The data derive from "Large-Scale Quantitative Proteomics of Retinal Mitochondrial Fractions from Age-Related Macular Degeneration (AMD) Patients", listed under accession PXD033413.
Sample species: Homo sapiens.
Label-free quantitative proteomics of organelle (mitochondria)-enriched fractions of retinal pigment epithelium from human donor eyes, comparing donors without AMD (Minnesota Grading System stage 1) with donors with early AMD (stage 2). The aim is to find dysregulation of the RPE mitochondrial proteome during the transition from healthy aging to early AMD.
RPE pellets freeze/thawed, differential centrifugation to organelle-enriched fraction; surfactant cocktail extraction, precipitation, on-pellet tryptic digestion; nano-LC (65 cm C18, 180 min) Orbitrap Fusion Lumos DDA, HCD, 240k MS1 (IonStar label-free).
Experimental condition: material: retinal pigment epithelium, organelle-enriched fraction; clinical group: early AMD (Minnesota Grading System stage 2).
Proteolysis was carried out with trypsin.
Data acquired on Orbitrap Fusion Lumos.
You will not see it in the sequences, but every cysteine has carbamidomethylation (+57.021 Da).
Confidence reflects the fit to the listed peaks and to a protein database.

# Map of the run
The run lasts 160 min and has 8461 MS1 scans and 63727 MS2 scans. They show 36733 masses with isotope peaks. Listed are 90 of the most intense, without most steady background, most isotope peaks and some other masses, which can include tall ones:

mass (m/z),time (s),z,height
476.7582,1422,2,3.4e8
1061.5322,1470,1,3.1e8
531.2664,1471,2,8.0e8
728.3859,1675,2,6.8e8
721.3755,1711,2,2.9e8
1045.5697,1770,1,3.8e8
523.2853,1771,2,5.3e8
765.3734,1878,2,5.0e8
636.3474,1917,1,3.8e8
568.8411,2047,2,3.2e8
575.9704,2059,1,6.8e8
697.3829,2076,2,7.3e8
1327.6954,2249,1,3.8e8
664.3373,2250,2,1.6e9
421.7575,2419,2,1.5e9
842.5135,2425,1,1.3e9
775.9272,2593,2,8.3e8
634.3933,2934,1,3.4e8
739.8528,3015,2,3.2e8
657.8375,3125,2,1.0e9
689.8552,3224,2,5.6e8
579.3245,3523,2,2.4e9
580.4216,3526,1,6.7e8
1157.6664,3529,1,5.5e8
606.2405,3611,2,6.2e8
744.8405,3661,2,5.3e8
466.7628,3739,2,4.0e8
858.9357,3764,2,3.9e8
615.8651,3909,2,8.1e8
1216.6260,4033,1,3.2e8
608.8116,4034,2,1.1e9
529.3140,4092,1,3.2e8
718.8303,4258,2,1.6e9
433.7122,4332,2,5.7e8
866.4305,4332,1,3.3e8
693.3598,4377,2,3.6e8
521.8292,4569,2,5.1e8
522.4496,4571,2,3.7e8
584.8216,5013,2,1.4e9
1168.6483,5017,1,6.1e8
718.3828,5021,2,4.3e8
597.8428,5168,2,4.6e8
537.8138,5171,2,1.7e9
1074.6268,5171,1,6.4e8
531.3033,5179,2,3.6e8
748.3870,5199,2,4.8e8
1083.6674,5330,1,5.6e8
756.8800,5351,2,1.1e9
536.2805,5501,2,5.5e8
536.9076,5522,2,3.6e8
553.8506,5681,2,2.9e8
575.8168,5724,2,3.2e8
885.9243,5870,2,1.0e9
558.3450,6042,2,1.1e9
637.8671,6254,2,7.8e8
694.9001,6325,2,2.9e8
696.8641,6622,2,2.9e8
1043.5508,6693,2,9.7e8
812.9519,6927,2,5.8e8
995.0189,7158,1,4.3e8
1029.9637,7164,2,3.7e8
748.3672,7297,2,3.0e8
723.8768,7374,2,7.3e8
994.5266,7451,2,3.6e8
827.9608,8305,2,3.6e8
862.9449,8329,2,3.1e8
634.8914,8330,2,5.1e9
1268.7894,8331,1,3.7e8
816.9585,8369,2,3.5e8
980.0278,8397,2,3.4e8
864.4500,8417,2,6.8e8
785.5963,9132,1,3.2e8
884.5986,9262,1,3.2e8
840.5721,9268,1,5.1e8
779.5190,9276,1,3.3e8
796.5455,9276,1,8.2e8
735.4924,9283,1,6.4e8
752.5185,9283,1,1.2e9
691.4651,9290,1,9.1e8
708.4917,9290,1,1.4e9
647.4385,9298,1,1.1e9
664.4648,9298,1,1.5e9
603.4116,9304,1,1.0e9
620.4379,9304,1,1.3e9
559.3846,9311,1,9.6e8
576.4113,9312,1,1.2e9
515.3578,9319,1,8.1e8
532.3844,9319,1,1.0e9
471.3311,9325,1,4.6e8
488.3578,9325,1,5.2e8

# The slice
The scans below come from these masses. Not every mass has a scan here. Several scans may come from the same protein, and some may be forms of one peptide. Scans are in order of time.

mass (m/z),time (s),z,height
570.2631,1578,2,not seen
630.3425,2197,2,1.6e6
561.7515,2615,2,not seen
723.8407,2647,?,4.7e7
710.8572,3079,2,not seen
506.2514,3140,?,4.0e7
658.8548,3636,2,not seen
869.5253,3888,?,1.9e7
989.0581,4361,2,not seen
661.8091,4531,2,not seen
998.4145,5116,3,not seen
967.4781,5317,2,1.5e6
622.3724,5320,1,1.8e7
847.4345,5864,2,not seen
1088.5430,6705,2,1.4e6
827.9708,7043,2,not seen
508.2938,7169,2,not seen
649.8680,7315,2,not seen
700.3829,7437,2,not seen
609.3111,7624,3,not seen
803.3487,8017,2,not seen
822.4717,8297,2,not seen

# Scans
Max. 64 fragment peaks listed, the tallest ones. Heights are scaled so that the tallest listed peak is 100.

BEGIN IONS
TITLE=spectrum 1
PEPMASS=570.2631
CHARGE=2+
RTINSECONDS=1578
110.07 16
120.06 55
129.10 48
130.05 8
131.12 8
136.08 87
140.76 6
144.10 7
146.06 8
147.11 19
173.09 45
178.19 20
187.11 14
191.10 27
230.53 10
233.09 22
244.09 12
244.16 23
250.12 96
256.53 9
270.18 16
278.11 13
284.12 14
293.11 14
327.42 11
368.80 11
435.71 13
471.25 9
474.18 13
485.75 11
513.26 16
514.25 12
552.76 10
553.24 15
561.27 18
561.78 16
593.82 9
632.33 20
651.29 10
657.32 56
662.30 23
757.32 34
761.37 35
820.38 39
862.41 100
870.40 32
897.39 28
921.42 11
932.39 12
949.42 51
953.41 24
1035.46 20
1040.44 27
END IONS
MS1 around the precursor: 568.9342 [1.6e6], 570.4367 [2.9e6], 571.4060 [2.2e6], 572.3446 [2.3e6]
Possible identities:
1) KNEVADYEAT [0.99]
Peak assignments: 120.06 y1, 191.10 y2, 657.32 b6, 820.38 b7, 949.42 b8, 173.09 y2-H2O, 932.39 b8-NH3, 921.42 a8, 136.08 Imm-Y

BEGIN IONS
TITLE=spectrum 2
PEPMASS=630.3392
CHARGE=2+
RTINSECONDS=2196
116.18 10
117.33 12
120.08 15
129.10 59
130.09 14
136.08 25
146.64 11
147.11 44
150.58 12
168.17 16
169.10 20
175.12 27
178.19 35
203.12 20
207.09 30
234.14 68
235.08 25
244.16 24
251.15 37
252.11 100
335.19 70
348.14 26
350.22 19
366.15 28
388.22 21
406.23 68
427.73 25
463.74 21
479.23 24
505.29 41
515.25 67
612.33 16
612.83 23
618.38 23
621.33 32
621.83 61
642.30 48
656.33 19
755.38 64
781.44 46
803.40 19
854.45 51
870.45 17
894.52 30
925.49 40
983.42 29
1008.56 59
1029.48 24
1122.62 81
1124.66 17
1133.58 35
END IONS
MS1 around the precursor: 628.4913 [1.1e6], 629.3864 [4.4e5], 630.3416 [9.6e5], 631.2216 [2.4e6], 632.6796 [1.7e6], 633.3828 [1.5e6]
Possible identities:
1) HNNLYLVATSK [0.99]
Peak assignments: 147.11 y1, 234.14 y2, 335.19 y3, 406.23 y4, 505.29 y5, 618.38 y6, 781.44 y7, 894.52 y8, 1008.56 y9, 1122.62 y10, 252.11 b2, 366.15 b3, 479.23 b4, 642.30 b5, 755.38 b6, 854.45 b7, 427.73 b7^2, 925.49 b8, 129.10 y1-H2O, 130.09 y1-NH3, 388.22 y4-H2O, 235.08 b2-NH3, 348.14 b3-H2O, 621.33 precursor-H2O^2, 621.83 precursor-NH3^2, 136.08 Imm-Y

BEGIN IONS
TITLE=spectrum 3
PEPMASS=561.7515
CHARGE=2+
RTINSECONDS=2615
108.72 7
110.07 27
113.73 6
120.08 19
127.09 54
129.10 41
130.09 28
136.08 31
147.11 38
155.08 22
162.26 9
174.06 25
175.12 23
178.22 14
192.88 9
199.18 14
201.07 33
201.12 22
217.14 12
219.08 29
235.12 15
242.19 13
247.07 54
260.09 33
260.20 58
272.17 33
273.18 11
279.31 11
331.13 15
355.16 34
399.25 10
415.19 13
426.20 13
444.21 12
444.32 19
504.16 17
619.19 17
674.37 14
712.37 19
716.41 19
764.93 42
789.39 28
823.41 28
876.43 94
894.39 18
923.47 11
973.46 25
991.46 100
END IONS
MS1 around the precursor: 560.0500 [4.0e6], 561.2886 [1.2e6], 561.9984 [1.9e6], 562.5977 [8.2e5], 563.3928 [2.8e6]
Possible identities:
1) MDSDDDALLK [0.99]
Peak assignments: 147.11 y1, 260.20 y2, 444.32 y4, 674.37 y6, 789.39 y7, 876.43 y8, 991.46 y9, 247.07 b2, 129.10 y1-H2O, 130.09 y1-NH3, 242.19 y2-H2O, 219.08 a2

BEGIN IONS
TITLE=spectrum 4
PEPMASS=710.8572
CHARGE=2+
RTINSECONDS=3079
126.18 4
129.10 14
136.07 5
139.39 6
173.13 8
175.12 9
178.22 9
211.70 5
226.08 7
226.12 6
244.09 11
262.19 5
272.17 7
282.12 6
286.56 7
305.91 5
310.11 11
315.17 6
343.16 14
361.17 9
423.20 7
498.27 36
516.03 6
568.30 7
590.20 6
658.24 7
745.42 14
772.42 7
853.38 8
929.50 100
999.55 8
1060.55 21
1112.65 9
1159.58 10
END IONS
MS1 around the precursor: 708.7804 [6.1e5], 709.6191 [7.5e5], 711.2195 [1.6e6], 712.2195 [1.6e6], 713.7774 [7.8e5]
Possible identities:
1) SSSVMPSPSTTLAR [0.90]
Peak assignments: 175.12 y1, 745.42 y7, 929.50 y9, 1060.55 y10, 361.17 b4, 244.09 b3-H2O, 343.16 b4-H2O

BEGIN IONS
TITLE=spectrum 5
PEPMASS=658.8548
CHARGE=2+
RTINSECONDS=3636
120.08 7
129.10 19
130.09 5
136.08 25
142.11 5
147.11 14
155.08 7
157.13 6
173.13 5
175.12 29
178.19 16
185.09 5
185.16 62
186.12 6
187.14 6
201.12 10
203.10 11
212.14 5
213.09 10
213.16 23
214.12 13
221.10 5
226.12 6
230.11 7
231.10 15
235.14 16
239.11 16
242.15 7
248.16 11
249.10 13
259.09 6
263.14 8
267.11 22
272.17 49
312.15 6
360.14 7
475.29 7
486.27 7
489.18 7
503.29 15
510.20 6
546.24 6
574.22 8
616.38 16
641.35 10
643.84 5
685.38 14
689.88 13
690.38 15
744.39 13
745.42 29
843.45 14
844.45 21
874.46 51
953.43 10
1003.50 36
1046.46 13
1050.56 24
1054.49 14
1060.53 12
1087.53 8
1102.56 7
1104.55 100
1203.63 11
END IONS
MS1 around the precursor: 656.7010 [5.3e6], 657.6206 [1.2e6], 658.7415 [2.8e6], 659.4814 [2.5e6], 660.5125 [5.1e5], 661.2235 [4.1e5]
Possible identities:
1) LVTEEEINLTR [0.99]
Peak assignments: 175.12 y1, 503.29 y4, 616.38 y5, 745.42 y6, 874.46 y7, 1003.50 y8, 1104.55 y9, 1203.63 y10, 213.16 b2, 486.27 y4-NH3, 1087.53 y9-NH3, 185.16 a2, 360.14 int(TEE), 489.18 int(TEEE)

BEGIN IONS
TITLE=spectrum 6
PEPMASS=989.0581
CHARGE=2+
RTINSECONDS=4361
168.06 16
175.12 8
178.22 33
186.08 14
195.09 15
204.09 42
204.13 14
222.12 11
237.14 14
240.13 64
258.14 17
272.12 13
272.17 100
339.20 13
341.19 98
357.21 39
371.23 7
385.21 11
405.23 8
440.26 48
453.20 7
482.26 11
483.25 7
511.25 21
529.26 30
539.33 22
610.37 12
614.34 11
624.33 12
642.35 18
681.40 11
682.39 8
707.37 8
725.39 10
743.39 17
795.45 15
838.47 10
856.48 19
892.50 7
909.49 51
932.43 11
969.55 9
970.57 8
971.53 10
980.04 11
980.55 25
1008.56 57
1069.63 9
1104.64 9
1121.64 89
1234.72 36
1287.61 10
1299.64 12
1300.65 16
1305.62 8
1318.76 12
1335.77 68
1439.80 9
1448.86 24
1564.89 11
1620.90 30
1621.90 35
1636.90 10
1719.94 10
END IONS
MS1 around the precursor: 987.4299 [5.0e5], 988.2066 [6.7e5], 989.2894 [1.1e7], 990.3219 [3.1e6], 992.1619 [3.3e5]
Possible identities:
1) EKVGDITILVNNAAVVHGK [0.99]
Peak assignments: 204.13 y2, 341.19 y3, 440.26 y4, 539.33 y5, 610.37 y6, 681.40 y7, 795.45 y8, 909.49 y9, 1008.56 y10, 1121.64 y11, 1234.72 y12, 1335.77 y13, 1448.86 y14, 1620.90 y16, 258.14 b2, 357.21 b3, 529.26 b5, 642.35 b6, 743.39 b7, 856.48 b8, 969.55 b9, 1318.76 y13-NH3, 240.13 b2-H2O, 339.20 b3-H2O, 511.25 b5-H2O, 624.33 b6-H2O, 725.39 b7-H2O, 838.47 b8-H2O, 980.04 precursor-H2O^2, 980.55 precursor-NH3^2, 195.09 int(HG), 237.14 int(VH), 272.12 int(VGD), 385.21 int(VGDI), 1621.90 y16 isotope

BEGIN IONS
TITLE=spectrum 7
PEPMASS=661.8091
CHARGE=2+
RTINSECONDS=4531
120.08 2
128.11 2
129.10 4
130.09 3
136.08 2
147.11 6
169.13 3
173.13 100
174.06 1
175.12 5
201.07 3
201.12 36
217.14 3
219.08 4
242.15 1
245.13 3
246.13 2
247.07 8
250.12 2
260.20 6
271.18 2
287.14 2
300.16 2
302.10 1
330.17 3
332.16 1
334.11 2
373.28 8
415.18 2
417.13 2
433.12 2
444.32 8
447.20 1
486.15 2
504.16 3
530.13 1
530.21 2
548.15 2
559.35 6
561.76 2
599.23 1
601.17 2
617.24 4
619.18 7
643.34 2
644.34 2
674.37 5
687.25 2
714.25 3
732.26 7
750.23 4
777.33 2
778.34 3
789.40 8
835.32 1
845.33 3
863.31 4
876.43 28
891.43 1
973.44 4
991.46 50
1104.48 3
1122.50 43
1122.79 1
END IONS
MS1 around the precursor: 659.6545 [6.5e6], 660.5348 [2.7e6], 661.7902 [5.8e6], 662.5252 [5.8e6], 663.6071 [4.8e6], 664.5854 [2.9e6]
Compared with scan 3, this peptide measures about 200.12 Da heavier. Shared peaks include scan 3's y1, y2, y4, y6, y7, y8 and y9. Moved by the same mass: scan 3's b2 to 447.20 (b4 here).
Possible identities:
1) SLMDSDDDALLK [0.99]
Peak assignments: 147.11 y1, 260.20 y2, 373.28 y3, 444.32 y4, 559.35 y5, 674.37 y6, 789.40 y7, 876.43 y8, 991.46 y9, 1122.50 y10, 561.76 y10^2, 201.12 b2, 332.16 b3, 447.20 b4, 129.10 y1-H2O, 130.09 y1-NH3, 973.44 y9-H2O, 1104.48 y10-H2O, 173.13 a2, 217.14 int(LM-CO), 219.08 int(MD-CO), 245.13 int(LM), 247.07 int(MD), 300.16 int(DAL), 302.10 int(DDA), 415.18 int(DDAL), 417.13 int(DDDA), 433.12 int(DSDD)

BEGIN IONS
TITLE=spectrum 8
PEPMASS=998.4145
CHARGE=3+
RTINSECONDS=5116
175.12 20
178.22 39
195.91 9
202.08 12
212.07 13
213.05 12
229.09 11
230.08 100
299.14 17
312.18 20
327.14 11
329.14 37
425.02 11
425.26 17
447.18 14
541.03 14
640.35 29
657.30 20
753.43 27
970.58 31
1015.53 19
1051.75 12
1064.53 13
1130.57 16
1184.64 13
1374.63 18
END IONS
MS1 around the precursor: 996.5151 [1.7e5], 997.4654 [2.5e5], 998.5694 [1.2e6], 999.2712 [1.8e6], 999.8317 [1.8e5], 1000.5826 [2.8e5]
Possible identities:
1) DNVYYYDEEGGGEEDQDFDLSQLHR [0.90]
Peak assignments: 175.12 y1, 312.18 y2, 425.26 y3, 640.35 y5, 753.43 y6, 1015.53 y8, 1130.57 y9, 230.08 b2, 329.14 b3, 212.07 b2-H2O, 213.05 b2-NH3, 202.08 a2

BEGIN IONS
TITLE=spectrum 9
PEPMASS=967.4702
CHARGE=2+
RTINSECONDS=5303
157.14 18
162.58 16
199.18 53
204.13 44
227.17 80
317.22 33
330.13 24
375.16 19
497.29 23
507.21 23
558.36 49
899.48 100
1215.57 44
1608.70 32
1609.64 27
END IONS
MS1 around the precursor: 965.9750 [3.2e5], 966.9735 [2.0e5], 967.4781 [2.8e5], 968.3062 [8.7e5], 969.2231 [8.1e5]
Possible identities:
1) ILVDDYSNDPEDGALLGK [0.90]
Peak assignments: 204.13 y2, 317.22 y3, 558.36 y6, 899.48 y9, 1215.57 y12, 1608.70 y15, 227.17 b2, 199.18 a2, 330.13 int(VDD)

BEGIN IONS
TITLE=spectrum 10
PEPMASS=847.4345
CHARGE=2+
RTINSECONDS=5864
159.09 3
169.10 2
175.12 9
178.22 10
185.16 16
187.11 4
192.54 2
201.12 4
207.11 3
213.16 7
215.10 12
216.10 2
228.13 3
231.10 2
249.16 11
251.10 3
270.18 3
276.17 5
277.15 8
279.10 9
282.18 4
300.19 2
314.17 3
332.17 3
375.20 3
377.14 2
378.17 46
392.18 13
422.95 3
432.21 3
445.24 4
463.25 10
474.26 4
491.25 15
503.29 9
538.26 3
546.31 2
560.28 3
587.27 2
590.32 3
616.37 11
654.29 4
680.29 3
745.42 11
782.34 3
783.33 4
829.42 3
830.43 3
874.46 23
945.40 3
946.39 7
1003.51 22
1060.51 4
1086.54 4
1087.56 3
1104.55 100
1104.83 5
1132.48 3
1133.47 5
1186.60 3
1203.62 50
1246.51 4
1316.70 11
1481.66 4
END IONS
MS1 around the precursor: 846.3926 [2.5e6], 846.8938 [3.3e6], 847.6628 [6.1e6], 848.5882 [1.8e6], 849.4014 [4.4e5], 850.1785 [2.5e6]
Compared with scan 5, the neutral mass is about 377.16 Da heavier. The peaks in common include that scan's y1, y4, y5, y6, y7, y8, y9 and y10. Shifted by that mass: that scan's b2 to 590.32 (b5 here).
Possible identities:
1) VDYLVTEEEINLTR [0.99]
Peak assignments: 175.12 y1, 276.17 y2, 503.29 y4, 616.37 y5, 745.42 y6, 874.46 y7, 1003.51 y8, 1104.55 y9, 1203.62 y10, 1316.70 y11, 215.10 b2, 378.17 b3, 491.25 b4, 590.32 b5, 1086.54 y9-H2O, 1186.60 y10-NH3, 187.11 a2, 463.25 a4, 185.16 int(LV-CO), 201.12 int(VT), 213.16 int(LV), 228.13 int(IN), 231.10 int(TE), 249.16 int(YL-CO), 251.10 int(DY-CO), 277.15 int(YL), 279.10 int(DY), 392.18 int(DYL)

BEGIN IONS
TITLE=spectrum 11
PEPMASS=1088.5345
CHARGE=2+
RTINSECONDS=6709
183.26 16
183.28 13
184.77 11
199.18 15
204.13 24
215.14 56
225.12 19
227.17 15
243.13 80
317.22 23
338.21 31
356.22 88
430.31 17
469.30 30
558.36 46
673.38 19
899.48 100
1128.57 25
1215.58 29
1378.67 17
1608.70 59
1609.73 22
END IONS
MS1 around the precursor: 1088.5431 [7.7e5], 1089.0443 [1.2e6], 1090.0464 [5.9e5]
Against scan 9, the neutral mass is about 242.13 Da heavier. Recurring here: scan 9's y2, y3, y6, y9, y12 and y15. Moved by the same mass: scan 9's b2 to 469.30 (b4 here).
Possible identities:
1) EIILVDDYSNDPEDGALLGK [0.99]
Peak assignments: 204.13 y2, 317.22 y3, 430.31 y4, 558.36 y6, 673.38 y7, 899.48 y9, 1128.57 y11, 1215.58 y12, 1378.67 y13, 1608.70 y15, 243.13 b2, 356.22 b3, 469.30 b4, 225.12 b2-H2O, 338.21 b3-H2O, 215.14 a2, 199.18 int(II-CO), 227.17 int(II)

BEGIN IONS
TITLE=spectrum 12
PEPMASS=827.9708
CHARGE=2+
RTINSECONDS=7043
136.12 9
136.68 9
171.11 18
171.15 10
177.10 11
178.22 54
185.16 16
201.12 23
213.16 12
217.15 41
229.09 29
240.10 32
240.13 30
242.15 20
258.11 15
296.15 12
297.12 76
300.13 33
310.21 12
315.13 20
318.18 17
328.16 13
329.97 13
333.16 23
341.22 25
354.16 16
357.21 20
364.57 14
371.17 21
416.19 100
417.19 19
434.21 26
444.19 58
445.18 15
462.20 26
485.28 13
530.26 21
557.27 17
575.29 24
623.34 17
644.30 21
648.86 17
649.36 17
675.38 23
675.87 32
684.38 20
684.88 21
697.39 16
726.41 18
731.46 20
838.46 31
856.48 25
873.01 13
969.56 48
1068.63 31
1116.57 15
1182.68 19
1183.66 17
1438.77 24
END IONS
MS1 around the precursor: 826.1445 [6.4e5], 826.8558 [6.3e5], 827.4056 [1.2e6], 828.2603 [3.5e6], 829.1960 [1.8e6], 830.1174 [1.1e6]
Relative to scan 6, the neutral mass is about 322.17 Da lighter. The peaks in common include scan 6's b3, b8 and b9. Moved by the same mass: scan 6's y5 to 217.15 (y2 here).
Possible identities:
1) EKVGDITILVNNAAVV [0.99]
Peak assignments: 217.15 y2, 357.21 b3, 856.48 b8, 969.56 b9, 485.28 b9^2, 1068.63 b10, 1182.68 b11, 648.86 b12^2, 684.38 b13^2, 341.22 y4-H2O, 240.13 b2-H2O, 838.46 b8-H2O, 675.38 b13-H2O^2, 675.87 b13-NH3^2, 242.15 int(AAV), 300.13 int(NNA), 328.16 int(VNN), 371.17 int(NNAA), 649.36 b12^2 isotope, 684.88 b13^2 isotope

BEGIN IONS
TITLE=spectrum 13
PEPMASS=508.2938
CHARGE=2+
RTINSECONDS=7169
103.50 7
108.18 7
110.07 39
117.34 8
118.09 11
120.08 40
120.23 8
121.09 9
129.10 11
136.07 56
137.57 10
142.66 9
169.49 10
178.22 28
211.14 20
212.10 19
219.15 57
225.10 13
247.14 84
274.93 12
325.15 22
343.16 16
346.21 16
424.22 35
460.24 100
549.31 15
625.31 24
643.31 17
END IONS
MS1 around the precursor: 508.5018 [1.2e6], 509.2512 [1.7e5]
Possible identities:
1) VFVPLPGSTV [0.65]
Peak assignments: 118.09 y1, 460.24 y5, 247.14 b2, 346.21 b3, 219.15 a2, 211.14 int(PL), 343.16 int(PGST), 120.08 Imm-F, 121.09 Imm-F isotope

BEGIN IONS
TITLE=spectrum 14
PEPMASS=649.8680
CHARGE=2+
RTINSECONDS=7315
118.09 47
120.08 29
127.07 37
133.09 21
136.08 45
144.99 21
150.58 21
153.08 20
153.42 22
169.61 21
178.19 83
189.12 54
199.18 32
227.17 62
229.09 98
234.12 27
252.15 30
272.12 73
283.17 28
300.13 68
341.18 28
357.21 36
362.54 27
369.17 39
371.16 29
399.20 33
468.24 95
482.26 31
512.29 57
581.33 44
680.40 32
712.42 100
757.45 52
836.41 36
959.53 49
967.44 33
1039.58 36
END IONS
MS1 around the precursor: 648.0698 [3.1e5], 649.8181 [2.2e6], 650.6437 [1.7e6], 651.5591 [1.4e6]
Possible identities:
1) VGDITILVNNAAV [0.90]
Peak assignments: 118.09 y1, 189.12 y2, 272.12 b3, 712.42 b7, 1039.58 b10, 468.24 b5-H2O, 581.33 b6-H2O, 300.13 int(NNA), 399.20 int(VNNA)

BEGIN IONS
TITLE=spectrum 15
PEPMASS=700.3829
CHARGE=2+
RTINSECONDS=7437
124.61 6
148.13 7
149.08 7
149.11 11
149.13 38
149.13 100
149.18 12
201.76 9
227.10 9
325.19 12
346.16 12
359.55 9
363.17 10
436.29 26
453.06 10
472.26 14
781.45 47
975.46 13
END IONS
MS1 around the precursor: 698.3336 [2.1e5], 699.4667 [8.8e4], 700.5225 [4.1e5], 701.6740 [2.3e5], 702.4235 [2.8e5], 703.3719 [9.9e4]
Possible identities:
1) FPNLFPPLKPET [0.80]
Peak assignments: 346.16 y3, 781.45 y7, 472.26 b4, 325.19 int(PNL), 436.29 int(PPLK)

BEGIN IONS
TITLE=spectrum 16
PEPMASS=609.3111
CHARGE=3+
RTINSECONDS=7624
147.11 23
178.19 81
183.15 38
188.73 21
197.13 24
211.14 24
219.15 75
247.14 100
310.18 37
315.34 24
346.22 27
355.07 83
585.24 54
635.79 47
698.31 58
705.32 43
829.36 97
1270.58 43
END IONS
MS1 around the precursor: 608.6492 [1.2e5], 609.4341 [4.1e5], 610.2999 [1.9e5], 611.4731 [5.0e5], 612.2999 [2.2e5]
Possible identities:
1) VFVPLPGSTVMLCDYK [0.99]
Peak assignments: 147.11 y1, 310.18 y2, 585.24 y4, 698.31 y5, 829.36 y6, 1270.58 y11, 635.79 y11^2, 247.14 b2, 346.22 b3, 219.15 a2, 183.15 int(PL-CO), 197.13 int(VP), 211.14 int(PL)

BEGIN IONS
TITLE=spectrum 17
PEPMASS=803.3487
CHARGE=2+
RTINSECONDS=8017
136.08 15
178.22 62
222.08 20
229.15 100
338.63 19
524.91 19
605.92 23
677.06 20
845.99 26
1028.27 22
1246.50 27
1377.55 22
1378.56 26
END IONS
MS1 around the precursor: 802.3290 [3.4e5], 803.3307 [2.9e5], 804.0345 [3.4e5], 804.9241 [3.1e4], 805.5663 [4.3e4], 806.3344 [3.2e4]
Possible identities:
1) GDVDMSEVEHFMPI [0.60]
Peak assignments: 229.15 y2, 1246.50 b11, 1377.55 b12, 1378.56 b12 isotope

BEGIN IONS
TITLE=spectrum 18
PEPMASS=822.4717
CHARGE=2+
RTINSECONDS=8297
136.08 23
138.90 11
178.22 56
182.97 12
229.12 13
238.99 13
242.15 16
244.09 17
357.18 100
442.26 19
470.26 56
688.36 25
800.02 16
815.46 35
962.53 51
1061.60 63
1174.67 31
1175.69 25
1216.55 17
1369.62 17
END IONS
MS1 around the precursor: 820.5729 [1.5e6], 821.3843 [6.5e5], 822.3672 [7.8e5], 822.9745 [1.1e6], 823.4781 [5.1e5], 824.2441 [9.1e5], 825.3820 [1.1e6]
Possible identities:
1) IDQLIVFGEQLIQK [0.90]
Peak assignments: 815.46 y7, 962.53 y8, 1061.60 y9, 1174.67 y10, 229.12 b2, 357.18 b3, 470.26 b4, 442.26 a4, 242.15 int(QL), 244.09 int(DQ)

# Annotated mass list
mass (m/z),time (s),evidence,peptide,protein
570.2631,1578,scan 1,KNEVADYEAT,SSR3
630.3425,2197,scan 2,HNNLYLVATSK,AP1M1
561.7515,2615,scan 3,MDSDDDALLK,DHRS3
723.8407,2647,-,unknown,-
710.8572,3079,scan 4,SSSVMPSPSTTLAR,NAV3
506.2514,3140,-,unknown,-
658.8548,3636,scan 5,LVTEEEINLTR,SYNJ2BP
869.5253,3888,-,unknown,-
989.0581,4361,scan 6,EKVGDITILVNNAAVVHGK,DHRS3
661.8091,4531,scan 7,SLMDSDDDALLK,DHRS3
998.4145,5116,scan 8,DNVYYYDEEGGGEEDQDFDLSQLHR,CDH1
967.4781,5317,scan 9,ILVDDYSNDPEDGALLGK,GALNT2
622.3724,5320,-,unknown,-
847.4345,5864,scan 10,VDYLVTEEEINLTR,SYNJ2BP
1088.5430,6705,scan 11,EIILVDDYSNDPEDGALLGK,GALNT2
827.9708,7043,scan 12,EKVGDITILVNNAAVV,DHRS3
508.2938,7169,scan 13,VFVPLPGSTV (uncertain),"ODR4, if the peptide is right"
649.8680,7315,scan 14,VGDITILVNNAAV,DHRS3
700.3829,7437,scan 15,FPNLFPPLKPET (uncertain),"DHRS3, if the peptide is right"
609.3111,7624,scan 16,VFVPLPGSTVMLCDYK,ODR4
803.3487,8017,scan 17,GDVDMSEVEHFMPI (uncertain),"AP1M1, if the peptide is right"
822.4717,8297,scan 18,IDQLIVFGEQLIQK,SYNE2

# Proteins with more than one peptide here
- Scans 3, 6, 7, 12 and 14: 5 peptides of Short-chain dehydrogenase/reductase 3 (DHRS3, O75911). These scans cover residues 112-142 of its 302 residues. Scan 15 may belong here too.
- Scans 5 and 10: 2 peptides of Synaptojanin-2-binding protein (SYNJ2BP, P57105). These scans cover residues 5-18 of its 145 residues.
- Scans 9 and 11: 2 peptides of Polypeptide N-acetylgalactosaminyltransferase 2 (GALNT2, Q10471). These scans cover residues 170-189 of its 571 residues.